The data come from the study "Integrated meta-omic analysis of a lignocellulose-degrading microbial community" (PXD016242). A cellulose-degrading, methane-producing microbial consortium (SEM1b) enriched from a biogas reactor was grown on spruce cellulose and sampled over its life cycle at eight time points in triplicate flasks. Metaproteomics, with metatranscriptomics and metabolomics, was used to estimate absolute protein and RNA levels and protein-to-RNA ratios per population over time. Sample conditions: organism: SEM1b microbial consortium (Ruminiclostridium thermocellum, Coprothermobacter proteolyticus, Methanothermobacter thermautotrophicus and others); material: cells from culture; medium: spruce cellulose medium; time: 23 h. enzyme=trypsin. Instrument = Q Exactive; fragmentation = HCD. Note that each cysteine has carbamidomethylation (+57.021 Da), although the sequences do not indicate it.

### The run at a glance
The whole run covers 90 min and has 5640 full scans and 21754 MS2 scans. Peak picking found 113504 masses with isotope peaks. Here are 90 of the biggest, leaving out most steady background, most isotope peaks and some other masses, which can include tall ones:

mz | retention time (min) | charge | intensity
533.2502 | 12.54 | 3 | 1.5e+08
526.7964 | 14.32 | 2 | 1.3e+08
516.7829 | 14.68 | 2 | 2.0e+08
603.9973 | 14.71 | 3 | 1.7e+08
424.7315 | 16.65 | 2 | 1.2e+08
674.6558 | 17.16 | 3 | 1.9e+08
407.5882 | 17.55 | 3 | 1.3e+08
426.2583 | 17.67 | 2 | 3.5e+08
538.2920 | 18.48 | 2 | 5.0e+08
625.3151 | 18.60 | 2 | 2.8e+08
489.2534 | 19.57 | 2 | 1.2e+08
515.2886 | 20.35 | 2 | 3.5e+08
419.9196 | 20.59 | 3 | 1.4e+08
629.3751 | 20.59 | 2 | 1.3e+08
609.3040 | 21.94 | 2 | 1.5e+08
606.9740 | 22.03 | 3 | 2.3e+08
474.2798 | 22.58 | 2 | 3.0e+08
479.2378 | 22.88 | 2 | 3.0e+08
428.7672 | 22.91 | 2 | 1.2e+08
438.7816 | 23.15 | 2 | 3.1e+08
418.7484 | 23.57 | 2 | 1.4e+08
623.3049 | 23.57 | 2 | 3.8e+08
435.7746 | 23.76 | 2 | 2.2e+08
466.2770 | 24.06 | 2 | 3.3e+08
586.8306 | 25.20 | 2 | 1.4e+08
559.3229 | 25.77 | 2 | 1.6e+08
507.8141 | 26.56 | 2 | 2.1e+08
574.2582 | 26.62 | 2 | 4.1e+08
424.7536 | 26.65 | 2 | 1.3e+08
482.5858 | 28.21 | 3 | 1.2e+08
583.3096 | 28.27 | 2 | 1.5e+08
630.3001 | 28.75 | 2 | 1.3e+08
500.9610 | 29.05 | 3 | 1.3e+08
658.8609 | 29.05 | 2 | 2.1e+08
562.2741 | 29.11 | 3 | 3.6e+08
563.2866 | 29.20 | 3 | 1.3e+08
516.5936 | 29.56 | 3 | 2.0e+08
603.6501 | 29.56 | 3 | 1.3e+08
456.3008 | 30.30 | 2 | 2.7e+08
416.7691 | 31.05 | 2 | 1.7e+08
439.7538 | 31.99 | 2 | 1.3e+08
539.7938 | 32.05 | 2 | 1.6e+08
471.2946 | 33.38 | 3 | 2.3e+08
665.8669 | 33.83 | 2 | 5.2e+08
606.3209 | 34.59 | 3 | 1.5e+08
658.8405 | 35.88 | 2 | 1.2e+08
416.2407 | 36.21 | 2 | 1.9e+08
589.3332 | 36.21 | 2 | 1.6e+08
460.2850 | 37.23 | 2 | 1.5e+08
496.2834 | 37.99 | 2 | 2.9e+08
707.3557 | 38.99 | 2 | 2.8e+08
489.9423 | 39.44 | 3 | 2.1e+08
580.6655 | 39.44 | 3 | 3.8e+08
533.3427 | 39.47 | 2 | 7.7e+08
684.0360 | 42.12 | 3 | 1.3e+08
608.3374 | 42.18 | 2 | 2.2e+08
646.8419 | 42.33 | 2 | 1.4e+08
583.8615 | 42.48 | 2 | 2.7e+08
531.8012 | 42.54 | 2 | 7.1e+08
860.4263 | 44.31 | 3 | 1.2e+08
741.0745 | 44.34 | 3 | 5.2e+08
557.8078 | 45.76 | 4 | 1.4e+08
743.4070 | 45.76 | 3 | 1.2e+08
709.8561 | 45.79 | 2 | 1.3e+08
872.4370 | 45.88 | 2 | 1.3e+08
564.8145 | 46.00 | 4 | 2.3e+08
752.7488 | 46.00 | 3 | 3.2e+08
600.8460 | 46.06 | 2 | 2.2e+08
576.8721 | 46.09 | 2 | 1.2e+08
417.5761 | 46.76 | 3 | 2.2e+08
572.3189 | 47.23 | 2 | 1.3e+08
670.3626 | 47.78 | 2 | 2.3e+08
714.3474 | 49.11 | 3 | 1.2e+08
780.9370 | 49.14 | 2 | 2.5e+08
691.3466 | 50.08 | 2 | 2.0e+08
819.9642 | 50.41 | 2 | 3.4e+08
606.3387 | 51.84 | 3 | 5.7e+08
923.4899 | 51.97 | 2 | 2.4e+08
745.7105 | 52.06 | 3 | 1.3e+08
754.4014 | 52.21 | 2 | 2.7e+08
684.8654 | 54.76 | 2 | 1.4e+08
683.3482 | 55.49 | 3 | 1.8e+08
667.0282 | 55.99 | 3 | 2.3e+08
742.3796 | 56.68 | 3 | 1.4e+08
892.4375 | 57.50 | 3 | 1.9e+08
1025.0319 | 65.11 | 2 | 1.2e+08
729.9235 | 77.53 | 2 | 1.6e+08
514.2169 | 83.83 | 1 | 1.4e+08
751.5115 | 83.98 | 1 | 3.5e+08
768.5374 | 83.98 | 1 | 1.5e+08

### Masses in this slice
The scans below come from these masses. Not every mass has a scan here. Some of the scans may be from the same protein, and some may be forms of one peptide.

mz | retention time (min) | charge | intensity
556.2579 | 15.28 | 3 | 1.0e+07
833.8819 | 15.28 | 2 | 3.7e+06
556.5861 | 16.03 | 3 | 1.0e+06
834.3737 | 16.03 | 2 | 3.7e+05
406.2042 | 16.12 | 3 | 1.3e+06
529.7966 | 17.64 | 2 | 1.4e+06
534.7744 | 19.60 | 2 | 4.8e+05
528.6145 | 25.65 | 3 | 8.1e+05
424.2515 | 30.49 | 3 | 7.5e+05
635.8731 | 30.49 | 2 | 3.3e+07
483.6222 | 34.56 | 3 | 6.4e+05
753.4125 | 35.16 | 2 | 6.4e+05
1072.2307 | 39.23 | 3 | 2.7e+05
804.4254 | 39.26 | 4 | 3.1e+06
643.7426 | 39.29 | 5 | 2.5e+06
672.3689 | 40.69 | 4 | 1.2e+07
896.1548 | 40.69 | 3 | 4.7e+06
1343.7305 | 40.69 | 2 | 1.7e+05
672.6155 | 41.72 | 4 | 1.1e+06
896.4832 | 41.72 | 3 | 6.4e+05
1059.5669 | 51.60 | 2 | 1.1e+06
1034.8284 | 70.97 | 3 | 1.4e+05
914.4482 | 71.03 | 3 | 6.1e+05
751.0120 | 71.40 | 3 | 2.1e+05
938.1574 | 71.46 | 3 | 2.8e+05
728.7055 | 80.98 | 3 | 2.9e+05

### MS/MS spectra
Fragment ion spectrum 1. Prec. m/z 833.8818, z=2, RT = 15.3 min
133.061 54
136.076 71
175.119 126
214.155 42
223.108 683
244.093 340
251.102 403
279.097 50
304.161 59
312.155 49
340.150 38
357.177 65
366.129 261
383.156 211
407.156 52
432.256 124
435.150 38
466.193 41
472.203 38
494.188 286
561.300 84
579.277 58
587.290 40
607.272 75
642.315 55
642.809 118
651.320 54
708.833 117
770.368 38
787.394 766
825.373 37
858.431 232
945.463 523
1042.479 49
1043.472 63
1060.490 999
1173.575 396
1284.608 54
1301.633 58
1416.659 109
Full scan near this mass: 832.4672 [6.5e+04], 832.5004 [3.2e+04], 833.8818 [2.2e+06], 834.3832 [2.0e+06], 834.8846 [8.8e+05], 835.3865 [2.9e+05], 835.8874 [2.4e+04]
Call: SYDQIDSAPEEKER (0.99)
What each peak is: y1 at 175.12, y2 at 304.16, y3 at 432.26, y4 at 561.30, y6 at 787.39, y7 at 858.43, y8 at 945.46, y9 at 1060.49, y10 at 1173.58, y10 2+ at 587.29, y11 at 1301.63, y11 2+ at 651.32, y12 at 1416.66, y12 2+ at 708.83, b2 at 251.10, b3 at 366.13, b4 at 494.19, b5 at 607.27, y6-NH3 at 770.37, y9-H2O at 1042.48, y9-NH3 at 1043.47, y11-NH3 at 1284.61, y11-H2O 2+ at 642.32, y11-NH3 2+ at 642.81, a2 at 223.11, a4 at 466.19, a5 at 579.28, p-NH3 2+ at 825.37, int DQ at 244.09, int YD at 279.10, int DQI at 357.18, int YDQ at 407.16, int DQID at 472.20, imm Y at 136.08

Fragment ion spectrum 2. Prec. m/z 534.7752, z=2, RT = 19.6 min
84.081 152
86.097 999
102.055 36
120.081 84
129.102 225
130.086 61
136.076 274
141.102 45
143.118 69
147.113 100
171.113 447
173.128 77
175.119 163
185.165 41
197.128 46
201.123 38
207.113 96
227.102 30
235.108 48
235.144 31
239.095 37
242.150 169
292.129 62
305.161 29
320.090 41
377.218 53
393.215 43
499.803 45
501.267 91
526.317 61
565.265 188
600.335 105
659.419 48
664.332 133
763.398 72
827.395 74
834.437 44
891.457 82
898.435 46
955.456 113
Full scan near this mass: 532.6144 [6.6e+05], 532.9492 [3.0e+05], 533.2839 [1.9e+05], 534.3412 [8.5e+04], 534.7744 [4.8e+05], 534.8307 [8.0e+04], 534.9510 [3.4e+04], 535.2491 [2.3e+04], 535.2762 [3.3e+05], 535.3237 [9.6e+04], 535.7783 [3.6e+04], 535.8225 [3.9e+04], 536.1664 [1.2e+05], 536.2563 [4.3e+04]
Call: IGAYVGDM(ox)VK (0.99)
What each peak is: y1 at 147.11, y3 at 393.22, y5 at 565.27, y6 at 664.33, y7 at 827.40, y8 at 898.44, y9 at 955.46, b2 at 171.11, b3 at 242.15, y1-H2O at 129.10, y1-NH3 at 130.09, y5-CH4SO at 501.27, y6-CH4SO at 600.34, y7-CH4SO at 763.40, y8-CH4SO at 834.44, y9-CH4SO at 891.46, a2 at 143.12, int AY-CO at 207.11, int AY at 235.11, int GAY at 292.13, int GDM(ox) at 320.09, imm K-NH3 at 84.08, imm L/I at 86.10, imm Y at 136.08

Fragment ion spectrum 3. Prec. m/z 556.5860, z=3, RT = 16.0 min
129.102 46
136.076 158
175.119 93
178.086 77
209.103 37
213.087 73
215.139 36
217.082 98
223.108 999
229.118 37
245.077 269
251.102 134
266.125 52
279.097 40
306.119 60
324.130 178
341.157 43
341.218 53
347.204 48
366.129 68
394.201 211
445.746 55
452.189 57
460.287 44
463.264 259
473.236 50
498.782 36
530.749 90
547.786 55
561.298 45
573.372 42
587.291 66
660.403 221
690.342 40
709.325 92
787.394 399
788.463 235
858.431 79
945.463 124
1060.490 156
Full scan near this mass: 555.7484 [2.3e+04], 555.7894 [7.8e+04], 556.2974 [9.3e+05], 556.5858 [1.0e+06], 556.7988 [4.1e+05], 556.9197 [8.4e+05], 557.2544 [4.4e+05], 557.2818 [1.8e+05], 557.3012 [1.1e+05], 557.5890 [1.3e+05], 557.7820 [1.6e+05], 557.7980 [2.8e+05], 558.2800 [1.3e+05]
Against scan 1, this peptide measures about 0.99 Da heavier. The peaks in common include that scan's b3, y1, y4, y6, y7, y8, y9 and y10 2+. Moved by the same mass, divided by the ion's charge: that scan's y12 2+ to 709.33.
Call: SYDQ(deam)IDSAPEEKER (0.99)
What each peak is: y1 at 175.12, y4 at 561.30, y5 at 690.34, y6 at 787.39, y6 2+ at 394.20, y7 at 858.43, y8 at 945.46, y8 2+ at 473.24, y9 at 1060.49, y9 2+ at 530.75, y10 2+ at 587.29, y12 2+ at 709.33, b2 at 251.10, b3 at 366.13, a2 at 223.11, int DQ(deam)-CO at 217.08, int ID at 229.12, int DQ(deam) at 245.08, int YD at 279.10, imm Y at 136.08

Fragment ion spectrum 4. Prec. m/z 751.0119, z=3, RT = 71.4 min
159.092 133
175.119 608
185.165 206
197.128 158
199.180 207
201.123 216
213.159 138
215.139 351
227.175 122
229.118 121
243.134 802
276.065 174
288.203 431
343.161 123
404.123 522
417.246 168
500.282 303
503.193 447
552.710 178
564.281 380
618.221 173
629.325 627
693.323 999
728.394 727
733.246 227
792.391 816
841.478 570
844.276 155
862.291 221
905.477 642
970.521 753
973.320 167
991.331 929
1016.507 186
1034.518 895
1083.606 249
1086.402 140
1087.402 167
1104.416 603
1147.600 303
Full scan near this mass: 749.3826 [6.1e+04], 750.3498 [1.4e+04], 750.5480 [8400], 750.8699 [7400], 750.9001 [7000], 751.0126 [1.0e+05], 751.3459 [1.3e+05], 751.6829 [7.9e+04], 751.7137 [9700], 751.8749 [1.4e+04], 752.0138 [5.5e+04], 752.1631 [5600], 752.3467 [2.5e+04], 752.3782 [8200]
Call: CDQVDDEELIELVEM(ox)E(me)VR (0.70)
What each peak is: y1 at 175.12, y3 at 417.25, y4 at 564.28, y5 at 693.32, y6 at 792.39, y7 at 905.48, y8 at 1034.52, y9 at 1147.60, b2 at 276.07, b3 at 404.12, b4 at 503.19, b5 at 618.22, b6 at 733.25, b7 at 862.29, b8 at 991.33, b9 at 1104.42, y4-CH4SO at 500.28, y5-CH4SO at 629.33, y6-CH4SO at 728.39, y7-CH4SO at 841.48, y8-CH4SO at 970.52, y8-H2O at 1016.51, y9-CH4SO at 1083.61, b7-H2O at 844.28, b8-H2O at 973.32, b9-H2O at 1086.40, int LV-CO at 185.17, int LI-CO at 199.18, int VE-CO at 201.12, int LV at 213.16, int EL-CO at 215.14, int LI at 227.18, int VE at 229.12, int EL at 243.13, int DQV at 343.16, b9-H2O 13C at 1087.40

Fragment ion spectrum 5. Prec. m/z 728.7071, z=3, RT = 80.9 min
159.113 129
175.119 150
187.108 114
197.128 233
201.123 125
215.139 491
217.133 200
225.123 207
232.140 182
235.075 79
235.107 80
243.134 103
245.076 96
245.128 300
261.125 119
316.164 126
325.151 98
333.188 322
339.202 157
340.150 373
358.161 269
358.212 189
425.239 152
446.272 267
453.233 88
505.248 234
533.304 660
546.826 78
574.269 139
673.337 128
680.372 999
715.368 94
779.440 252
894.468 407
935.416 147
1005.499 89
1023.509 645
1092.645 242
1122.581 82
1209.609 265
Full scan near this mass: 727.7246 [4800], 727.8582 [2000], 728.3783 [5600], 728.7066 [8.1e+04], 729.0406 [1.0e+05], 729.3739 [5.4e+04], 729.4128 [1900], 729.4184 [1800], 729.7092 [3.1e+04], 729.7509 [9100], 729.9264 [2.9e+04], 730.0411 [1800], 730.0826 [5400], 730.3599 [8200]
Call: Q(deam)IDLPFLM(ox)SVEDVFSITGR (0.98)
What each peak is: y1 at 175.12, y2 at 232.14, y3 at 333.19, y4 at 446.27, y5 at 533.30, y6 at 680.37, y7 at 779.44, y8 at 894.47, y9 at 1023.51, y10 at 1122.58, y11 at 1209.61, b2 at 243.13, b3 at 358.16, b6 at 715.37, y3-NH3 at 316.16, y9-H2O at 1005.50, b2-H2O at 225.12, b3-H2O at 340.15, b4-H2O at 453.23, a2 at 215.14, int SV-CO at 159.11, int SV at 187.11, int SI at 201.12, int PF-CO at 217.13, int M(ox)S at 235.08, int FS at 235.11, int ED at 245.08, int PF at 245.13, int LM(ox) at 261.13, int LPF at 358.21, int PFLM(ox) at 505.25

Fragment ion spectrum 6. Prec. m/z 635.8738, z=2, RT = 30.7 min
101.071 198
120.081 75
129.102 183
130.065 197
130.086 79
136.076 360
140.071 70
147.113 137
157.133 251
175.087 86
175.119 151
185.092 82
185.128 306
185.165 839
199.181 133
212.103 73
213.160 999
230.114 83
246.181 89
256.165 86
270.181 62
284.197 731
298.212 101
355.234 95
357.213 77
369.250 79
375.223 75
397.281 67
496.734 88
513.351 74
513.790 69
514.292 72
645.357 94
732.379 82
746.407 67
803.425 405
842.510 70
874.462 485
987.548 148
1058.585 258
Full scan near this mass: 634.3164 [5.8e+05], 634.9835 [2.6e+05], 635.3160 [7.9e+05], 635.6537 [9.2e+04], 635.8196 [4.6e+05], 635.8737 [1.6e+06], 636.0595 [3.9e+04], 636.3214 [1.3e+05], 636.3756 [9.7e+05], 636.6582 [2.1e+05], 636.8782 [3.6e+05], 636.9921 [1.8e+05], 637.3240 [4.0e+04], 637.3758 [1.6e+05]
Call: VLALAGTGNVEVK (0.99)
What each peak is: y1 at 147.11, y2 at 246.18, y3 at 375.22, y6 at 645.36, y7 at 746.41, y8 at 803.43, y9 at 874.46, y10 at 987.55, y11 at 1058.59, b2 at 213.16, b3 at 284.20, b4 at 397.28, y1-H2O at 129.10, y1-NH3 at 130.09, y3-H2O at 357.21, a2 at 185.17, int LA-CO at 157.13, int LA at 185.13, int AGT-H2O at 212.10, int AGT at 230.11, int ALA at 256.17, int LAL at 298.21, int LALA at 369.25

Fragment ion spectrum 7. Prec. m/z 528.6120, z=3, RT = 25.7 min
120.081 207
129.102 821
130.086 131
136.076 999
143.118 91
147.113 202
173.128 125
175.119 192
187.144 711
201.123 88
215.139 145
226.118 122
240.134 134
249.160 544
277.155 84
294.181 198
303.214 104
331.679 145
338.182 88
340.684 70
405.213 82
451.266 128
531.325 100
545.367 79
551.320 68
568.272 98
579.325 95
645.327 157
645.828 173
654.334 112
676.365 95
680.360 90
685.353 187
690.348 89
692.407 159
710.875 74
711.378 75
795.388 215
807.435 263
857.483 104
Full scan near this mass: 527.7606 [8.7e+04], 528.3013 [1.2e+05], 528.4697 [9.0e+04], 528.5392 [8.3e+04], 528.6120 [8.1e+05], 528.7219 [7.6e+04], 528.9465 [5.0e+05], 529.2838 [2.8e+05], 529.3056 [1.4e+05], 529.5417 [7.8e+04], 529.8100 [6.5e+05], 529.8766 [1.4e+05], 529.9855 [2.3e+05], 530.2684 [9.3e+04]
Call: YLEENKDLQLYR (0.90)
What each peak is: y1 at 175.12, y2 at 338.18, y3 at 451.27, y4 at 579.33, y5 at 692.41, y6 at 807.44, y10 2+ at 654.33, y11 2+ at 710.88, b2 at 277.16, y10-H2O 2+ at 645.33, a2 at 249.16, int QLY at 405.21, imm Y at 136.08, y10-H2O 2+ 13C at 645.83, y11 2+ 13C at 711.38

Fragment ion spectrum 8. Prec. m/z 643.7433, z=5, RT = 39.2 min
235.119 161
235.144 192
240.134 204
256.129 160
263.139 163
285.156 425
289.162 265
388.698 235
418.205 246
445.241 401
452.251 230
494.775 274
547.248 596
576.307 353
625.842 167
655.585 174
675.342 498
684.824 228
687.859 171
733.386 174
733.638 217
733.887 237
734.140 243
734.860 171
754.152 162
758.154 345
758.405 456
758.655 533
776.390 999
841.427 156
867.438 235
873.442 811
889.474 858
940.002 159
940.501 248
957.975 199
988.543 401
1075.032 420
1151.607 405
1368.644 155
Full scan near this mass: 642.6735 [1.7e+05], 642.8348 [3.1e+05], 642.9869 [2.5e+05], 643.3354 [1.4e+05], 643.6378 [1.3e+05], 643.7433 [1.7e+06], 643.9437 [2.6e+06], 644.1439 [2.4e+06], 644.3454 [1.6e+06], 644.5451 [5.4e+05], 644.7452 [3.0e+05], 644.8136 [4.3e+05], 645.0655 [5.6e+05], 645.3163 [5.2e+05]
Call: GQVLAKPGTITPHTN(deam)FTAEVYVLTKEEGGR (0.70)
What each peak is: y3 at 289.16, y4 at 418.21, y5 at 547.25, y6 at 675.34, y7 at 776.39, y7 2+ at 388.70, y8 at 889.47, y8 2+ at 445.24, y9 at 988.54, y9 2+ at 494.78, y10 at 1151.61, y10 2+ at 576.31, y11 2+ at 625.84, y17 2+ at 957.98, y19 2+ at 1075.03, y24 3+ at 873.44, b3 at 285.16, y15-NH3 2+ at 841.43, b5-NH3 at 452.25, int PH at 235.12, int VY-CO at 235.14, int PGT at 256.13, int VY at 263.14

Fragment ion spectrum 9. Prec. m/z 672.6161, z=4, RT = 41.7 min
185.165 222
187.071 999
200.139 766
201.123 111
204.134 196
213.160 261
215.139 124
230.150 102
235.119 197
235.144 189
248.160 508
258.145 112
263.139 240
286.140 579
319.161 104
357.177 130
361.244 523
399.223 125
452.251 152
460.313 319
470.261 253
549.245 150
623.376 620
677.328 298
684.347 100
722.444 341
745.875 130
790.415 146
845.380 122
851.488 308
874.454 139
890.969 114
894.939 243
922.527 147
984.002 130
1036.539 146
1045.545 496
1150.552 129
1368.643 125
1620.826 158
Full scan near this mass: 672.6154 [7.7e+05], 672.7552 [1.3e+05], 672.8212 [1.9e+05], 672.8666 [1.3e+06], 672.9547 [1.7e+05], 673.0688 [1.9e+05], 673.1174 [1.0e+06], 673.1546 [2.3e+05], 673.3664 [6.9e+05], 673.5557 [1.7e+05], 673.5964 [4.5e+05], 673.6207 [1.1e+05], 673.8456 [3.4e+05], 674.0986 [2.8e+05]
Call: GQ(deam)VLAKPGTITPHTN(deam)FTAEVYVLTK (0.95)
What each peak is: y2 at 248.16, y3 at 361.24, y4 at 460.31, y5 at 623.38, y6 at 722.44, y7 at 851.49, y8 at 922.53, y14 at 1620.83, y19 2+ at 1045.55, b2 at 187.07, b3 at 286.14, b4 at 399.22, b5 at 470.26, y2-H2O at 230.15, y19-H2O 2+ at 1036.54, b5-H2O at 452.25, b17-H2O 2+ at 874.45, a3 at 258.15, int VL-CO at 185.17, int AK at 200.14, int VL at 213.16, int TI at 215.14, int PH at 235.12, int VY-CO at 235.14, int VY at 263.14

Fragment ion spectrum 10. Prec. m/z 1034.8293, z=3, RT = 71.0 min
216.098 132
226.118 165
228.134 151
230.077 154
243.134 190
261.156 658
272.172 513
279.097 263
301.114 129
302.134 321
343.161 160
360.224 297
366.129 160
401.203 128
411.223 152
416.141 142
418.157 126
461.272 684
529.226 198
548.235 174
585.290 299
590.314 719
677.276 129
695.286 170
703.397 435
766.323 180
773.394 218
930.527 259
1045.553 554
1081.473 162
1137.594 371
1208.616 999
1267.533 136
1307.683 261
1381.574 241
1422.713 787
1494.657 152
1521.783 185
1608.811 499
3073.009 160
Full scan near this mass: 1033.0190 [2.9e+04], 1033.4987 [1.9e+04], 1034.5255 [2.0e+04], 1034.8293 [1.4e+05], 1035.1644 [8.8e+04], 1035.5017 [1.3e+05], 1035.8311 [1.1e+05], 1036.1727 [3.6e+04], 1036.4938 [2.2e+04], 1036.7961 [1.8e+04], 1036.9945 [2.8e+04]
Call: YDSSLEASLDADNISVDVYDNLIETVNK (0.99)
What each peak is: y2 at 261.16, y3 at 360.22, y4 at 461.27, y5 at 590.31, y6 at 703.40, y8 at 930.53, y9 at 1045.55, y10 at 1208.62, y11 at 1307.68, y12 at 1422.71, y13 at 1521.78, y14 at 1608.81, b2 at 279.10, b3 at 366.13, b6 at 695.29, b7 at 766.32, b10 at 1081.47, b12 at 1267.53, b13 at 1381.57, b14 at 1494.66, b5-H2O at 548.24, b6-H2O at 677.28, int NI at 228.13, int DN at 230.08, int LE at 243.13, int ADN at 301.11, int SVD at 302.13, int DNI at 343.16, int SLEA at 401.20, int DADN at 416.14

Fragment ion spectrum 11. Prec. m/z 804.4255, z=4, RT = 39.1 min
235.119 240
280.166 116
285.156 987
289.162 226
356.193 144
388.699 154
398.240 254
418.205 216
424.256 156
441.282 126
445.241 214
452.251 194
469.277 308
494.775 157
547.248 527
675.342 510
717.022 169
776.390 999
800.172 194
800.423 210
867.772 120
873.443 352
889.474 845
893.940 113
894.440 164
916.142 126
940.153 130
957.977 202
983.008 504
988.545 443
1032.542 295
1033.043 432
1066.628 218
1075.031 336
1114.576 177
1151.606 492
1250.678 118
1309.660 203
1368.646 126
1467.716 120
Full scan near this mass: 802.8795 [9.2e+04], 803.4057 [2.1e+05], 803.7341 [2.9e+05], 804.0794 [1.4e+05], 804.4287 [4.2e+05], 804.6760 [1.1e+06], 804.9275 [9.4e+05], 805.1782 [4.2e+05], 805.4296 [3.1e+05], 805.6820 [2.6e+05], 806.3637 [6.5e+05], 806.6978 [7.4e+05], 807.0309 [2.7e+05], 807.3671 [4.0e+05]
Call: GQVLAKPGTITPHTN(deam)FTAEVYVLTKEEGGR (0.90)
What each peak is: y3 at 289.16, y4 at 418.21, y5 at 547.25, y6 at 675.34, y7 at 776.39, y7 2+ at 388.70, y8 at 889.47, y8 2+ at 445.24, y9 at 988.55, y9 2+ at 494.78, y10 at 1151.61, y11 at 1250.68, y17 2+ at 957.98, y19 2+ at 1075.03, y19 3+ at 717.02, y24 2+ at 1309.66, y24 3+ at 873.44, y25 3+ at 916.14, b3 at 285.16, b4 at 398.24, b5 at 469.28, b11 at 1066.63, b19 2+ at 983.01, b20 2+ at 1032.54, b5-NH3 at 452.25, a5 at 441.28, p-NH3 4+ at 800.17, int PH at 235.12, p-NH3 4+ 13C at 800.42, b20 2+ 13C at 1033.04

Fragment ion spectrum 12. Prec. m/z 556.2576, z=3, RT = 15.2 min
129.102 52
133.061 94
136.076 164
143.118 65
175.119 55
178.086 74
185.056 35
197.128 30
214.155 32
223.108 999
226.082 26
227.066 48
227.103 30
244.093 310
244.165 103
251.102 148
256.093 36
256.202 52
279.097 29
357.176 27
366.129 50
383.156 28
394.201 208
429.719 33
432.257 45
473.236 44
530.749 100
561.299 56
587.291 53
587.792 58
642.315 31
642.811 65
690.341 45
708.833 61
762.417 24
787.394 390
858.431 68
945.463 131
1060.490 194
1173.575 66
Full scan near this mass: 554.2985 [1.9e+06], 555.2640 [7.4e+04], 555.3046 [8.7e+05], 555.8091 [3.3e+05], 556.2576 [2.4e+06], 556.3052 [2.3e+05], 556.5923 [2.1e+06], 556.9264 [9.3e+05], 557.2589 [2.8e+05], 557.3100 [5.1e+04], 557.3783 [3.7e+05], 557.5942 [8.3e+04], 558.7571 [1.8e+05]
The same neutral mass as scan 1, in a different charge state and at about the same time. Shared peaks include that scan's y4, y6, y7, y8, y9, y10, y10 2+ and y12 2+.
Call: SYDQIDSAPEEKER (0.99)
What each peak is: y1 at 175.12, y3 at 432.26, y4 at 561.30, y5 at 690.34, y6 at 787.39, y6 2+ at 394.20, y7 at 858.43, y7 2+ at 429.72, y8 at 945.46, y8 2+ at 473.24, y9 at 1060.49, y9 2+ at 530.75, y10 at 1173.58, y10 2+ at 587.29, y12 2+ at 708.83, b2 at 251.10, b3 at 366.13, y11-H2O 2+ at 642.32, y11-NH3 2+ at 642.81, a2 at 223.11, int PE at 227.10, int DQ at 244.09, int YD at 279.10, int DQI at 357.18, imm Y at 136.08, y10 2+ 13C at 587.79

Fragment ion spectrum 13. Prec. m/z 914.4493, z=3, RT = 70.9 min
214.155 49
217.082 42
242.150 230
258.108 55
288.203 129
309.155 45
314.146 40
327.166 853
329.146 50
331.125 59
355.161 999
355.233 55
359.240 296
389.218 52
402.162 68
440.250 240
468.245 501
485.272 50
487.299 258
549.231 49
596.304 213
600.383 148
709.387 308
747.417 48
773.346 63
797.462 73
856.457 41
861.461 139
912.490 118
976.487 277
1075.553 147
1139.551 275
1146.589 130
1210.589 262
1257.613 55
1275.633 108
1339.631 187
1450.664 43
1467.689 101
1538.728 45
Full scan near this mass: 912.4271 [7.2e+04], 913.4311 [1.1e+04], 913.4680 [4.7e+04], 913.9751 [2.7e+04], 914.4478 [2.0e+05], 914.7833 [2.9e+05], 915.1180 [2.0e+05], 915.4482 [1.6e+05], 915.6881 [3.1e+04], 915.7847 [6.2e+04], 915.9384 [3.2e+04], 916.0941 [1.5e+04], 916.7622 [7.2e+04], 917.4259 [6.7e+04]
Call: no reliable match

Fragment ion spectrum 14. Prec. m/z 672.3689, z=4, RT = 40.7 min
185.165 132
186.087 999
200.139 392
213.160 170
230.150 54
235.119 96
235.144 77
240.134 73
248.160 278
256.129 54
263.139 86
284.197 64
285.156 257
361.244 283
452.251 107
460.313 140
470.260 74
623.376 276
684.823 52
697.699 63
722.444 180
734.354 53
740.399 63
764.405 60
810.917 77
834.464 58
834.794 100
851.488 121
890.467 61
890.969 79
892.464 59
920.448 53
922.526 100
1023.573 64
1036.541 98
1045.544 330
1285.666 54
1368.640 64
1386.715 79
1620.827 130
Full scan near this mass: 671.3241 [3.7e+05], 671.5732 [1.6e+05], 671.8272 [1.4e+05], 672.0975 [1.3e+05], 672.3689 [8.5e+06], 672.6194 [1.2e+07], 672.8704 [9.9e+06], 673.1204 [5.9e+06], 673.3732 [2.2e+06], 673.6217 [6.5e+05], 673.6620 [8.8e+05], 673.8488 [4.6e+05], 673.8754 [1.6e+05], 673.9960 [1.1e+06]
Relative to scan 9, the neutral mass is about 0.99 Da lighter. Recurring here: that scan's y3, y4, y5, y6, y7, y8, y14 and y19 2+. Moved by the same mass: scan 9's b2 to 186.09, b3 to 285.16.
Call: GQVLAKPGTITPHTN(deam)FTAEVYVLTK (0.98)
What each peak is: y2 at 248.16, y3 at 361.24, y4 at 460.31, y5 at 623.38, y6 at 722.44, y7 at 851.49, y8 at 922.53, y9 at 1023.57, y11 at 1285.67, y12 at 1386.72, y14 at 1620.83, y14 2+ at 810.92, y19 2+ at 1045.54, y23 3+ at 834.46, b2 at 186.09, b3 at 285.16, y2-H2O at 230.15, y19-H2O 2+ at 1036.54, b5-NH3 at 452.25, int VL-CO at 185.17, int AK at 200.14, int VL at 213.16, int PH at 235.12, int VY-CO at 235.14, int PGT at 256.13, int VY at 263.14, int VLA at 284.20, int PGTIT at 470.26, y23 3+ 13C at 834.79

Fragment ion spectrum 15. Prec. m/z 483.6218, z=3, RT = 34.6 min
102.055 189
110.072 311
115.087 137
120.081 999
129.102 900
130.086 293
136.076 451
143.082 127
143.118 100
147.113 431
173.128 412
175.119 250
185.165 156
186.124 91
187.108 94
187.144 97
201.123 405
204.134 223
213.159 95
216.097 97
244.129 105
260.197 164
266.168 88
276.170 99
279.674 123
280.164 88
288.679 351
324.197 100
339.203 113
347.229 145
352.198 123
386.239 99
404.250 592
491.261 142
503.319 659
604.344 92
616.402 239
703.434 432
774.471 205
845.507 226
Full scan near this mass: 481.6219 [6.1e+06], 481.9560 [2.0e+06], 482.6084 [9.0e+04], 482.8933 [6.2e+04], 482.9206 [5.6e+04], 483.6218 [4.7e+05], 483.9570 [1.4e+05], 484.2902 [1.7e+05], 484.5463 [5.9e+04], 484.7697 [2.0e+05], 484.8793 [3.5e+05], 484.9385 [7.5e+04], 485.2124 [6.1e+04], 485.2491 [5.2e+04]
Call: FKNTIAASLVGSIK (0.99)
What each peak is: y1 at 147.11, y2 at 260.20, y3 at 347.23, y4 at 404.25, y5 at 503.32, y6 at 616.40, y7 at 703.43, y8 at 774.47, y9 at 845.51, b2 at 276.17, b4 at 491.26, b5 at 604.34, y1-H2O at 129.10, y1-NH3 at 130.09, y4-H2O at 386.24, int AA-CO at 115.09, int AA at 143.08, int SL-CO at 173.13, int LV-CO at 185.17, int SL at 201.12, int LV at 213.16, int NT at 216.10, int VGS at 244.13, imm F at 120.08

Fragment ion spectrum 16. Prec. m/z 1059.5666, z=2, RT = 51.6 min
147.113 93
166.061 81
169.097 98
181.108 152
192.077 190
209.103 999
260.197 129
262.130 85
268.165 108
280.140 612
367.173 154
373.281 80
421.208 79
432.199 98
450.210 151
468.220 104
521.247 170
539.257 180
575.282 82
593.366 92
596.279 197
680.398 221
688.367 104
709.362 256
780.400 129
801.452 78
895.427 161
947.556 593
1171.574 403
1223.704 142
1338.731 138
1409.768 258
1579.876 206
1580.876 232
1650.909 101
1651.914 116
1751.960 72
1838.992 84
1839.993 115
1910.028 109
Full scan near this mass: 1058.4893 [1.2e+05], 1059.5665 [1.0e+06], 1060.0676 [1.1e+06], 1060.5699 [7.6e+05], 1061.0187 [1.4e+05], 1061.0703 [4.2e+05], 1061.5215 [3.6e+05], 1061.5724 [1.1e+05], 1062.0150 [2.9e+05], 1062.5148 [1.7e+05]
Call: no confident match

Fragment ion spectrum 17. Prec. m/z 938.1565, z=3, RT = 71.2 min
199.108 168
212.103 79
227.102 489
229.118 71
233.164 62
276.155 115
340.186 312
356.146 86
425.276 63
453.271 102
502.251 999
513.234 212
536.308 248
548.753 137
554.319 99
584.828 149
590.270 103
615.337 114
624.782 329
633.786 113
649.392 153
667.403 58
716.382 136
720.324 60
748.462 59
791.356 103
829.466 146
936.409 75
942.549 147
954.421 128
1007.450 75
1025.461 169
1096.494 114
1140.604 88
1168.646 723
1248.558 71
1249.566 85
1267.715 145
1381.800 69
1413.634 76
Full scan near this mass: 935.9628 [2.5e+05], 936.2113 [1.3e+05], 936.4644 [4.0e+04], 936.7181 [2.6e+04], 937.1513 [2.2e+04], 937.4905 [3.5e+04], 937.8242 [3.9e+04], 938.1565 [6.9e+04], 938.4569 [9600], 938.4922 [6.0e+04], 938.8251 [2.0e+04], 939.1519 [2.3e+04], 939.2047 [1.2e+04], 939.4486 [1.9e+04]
Call: ASALM(ox)TEAYAATSFIVPEILTIPEEK as its M+1 isotope (0.99)
What each peak is: y2 at 276.16, y4 at 502.25, y5 at 615.34, y6 at 716.38, y7 at 829.47, y8 at 942.55, y10 at 1168.65, y10 2+ at 584.83, y11 at 1267.72, b7 at 720.32, b8 at 791.36, b9 at 954.42, b10 at 1025.46, b11 at 1096.49, b3-H2O at 212.10, b9-H2O at 936.41, b10-H2O at 1007.45, b14-H2O at 1413.63, int PE-CO at 199.11, int PE at 227.10, int PEI at 340.19, int PEE at 356.15, int LTIP at 425.28, int PEIL at 453.27, int PEILT at 554.32, int PEILTI at 667.40

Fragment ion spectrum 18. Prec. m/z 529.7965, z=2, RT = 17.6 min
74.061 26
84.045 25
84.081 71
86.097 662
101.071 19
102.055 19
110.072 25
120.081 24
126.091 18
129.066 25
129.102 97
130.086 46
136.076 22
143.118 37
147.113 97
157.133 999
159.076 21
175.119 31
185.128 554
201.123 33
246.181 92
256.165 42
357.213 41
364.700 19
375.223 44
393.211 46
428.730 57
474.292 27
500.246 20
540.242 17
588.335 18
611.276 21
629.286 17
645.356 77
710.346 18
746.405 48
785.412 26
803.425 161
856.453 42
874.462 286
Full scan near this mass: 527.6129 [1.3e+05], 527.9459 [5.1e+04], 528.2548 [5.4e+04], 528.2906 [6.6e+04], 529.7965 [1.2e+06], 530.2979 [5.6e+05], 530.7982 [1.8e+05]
Relative to scan 6, the neutral mass is about 212.15 Da lighter. Recurring here: scan 6's y1, y2, y3, y6, y7, y8 and y9. Shifted by that mass: scan 6's b4 to 185.13 (b2 here).
Call: ALAGTGNVEVK (0.99)
What each peak is: y1 at 147.11, y2 at 246.18, y3 at 375.22, y4 at 474.29, y5 at 588.34, y6 at 645.36, y7 at 746.41, y8 at 803.43, y9 at 874.46, b2 at 185.13, b3 at 256.17, y1-H2O at 129.10, y1-NH3 at 130.09, y3-H2O at 357.21, y7-H2O 2+ at 364.70, y8-H2O at 785.41, y8-H2O 2+ at 393.21, y9-H2O at 856.45, y9-H2O 2+ at 428.73, a2 at 157.13, int AG-CO at 101.07, int AG at 129.07, int GT at 159.08, imm T at 74.06, imm E-H2O at 84.05, imm K-NH3 at 84.08, imm L/I at 86.10, imm E at 102.06

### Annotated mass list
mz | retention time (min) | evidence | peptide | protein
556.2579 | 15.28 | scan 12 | SYDQIDSAPEEKER | tuf
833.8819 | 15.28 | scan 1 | SYDQIDSAPEEKER | tuf
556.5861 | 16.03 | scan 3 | SYDQ(deam)IDSAPEEKER | tuf
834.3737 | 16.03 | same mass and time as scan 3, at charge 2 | SYDQ(deam)IDSAPEEKER | tuf
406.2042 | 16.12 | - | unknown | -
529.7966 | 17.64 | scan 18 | ALAGTGNVEVK | tuf
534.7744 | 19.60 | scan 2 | IGAYVGDM(ox)VK | thiC1
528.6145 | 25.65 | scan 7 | YLEENKDLQLYR | Oligopeptidase F (A3DI75)
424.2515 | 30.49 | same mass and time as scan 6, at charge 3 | VLALAGTGNVEVK | tuf
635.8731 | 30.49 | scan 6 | VLALAGTGNVEVK | tuf
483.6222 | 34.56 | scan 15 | FKNTIAASLVGSIK | Oligopeptidase F (A3DI75)
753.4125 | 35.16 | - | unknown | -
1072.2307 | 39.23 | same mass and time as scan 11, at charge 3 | GQVLAKPGTITPHTN(deam)FTAEVYVLTKEEGGR | tuf
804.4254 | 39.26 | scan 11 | GQVLAKPGTITPHTN(deam)FTAEVYVLTKEEGGR | tuf
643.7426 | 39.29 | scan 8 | GQVLAKPGTITPHTN(deam)FTAEVYVLTKEEGGR (uncertain) | tuf, if the peptide is right
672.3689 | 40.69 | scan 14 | GQVLAKPGTITPHTN(deam)FTAEVYVLTK | tuf
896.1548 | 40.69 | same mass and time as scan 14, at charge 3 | GQVLAKPGTITPHTN(deam)FTAEVYVLTK | tuf
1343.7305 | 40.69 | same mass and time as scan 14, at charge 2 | GQVLAKPGTITPHTN(deam)FTAEVYVLTK | tuf
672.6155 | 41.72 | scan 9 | GQ(deam)VLAKPGTITPHTN(deam)FTAEVYVLTK | tuf
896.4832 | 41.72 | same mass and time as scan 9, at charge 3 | GQ(deam)VLAKPGTITPHTN(deam)FTAEVYVLTK | tuf
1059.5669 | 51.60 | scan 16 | unknown | -
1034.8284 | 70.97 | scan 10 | YDSSLEASLDADNISVDVYDNLIETVNK | Oligopeptidase F (A3DI75)
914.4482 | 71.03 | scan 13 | unknown | -
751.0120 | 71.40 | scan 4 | CDQVDDEELIELVEM(ox)E(me)VR (uncertain) | tuf, if the peptide is right
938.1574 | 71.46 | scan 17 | ASALM(ox)TEAYAATSFIVPEILTIPEEK as its M+1 isotope | Oligopeptidase F (A3DI75)
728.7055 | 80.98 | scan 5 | Q(deam)IDLPFLM(ox)SVEDVFSITGR | tuf

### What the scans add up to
- Scans 1, 3, 5, 6, 9, 11, 12, 14 and 18: 6 peptides of Elongation factor Tu (tuf, L7VVM9, Thermoclostridium stercorarium). These scans cover residues 35-61, 213-231 and 298-327 of its 402 residues. Scans 4 and 8 may belong here too.
- Scans 7, 10, 15 and 17: 4 peptides of Oligopeptidase F (Cthe_2452, A3DI75, Acetivibrio thermocellus). These scans cover residues 102-127, 131-142, 232-245 and 256-283 of its 602 residues.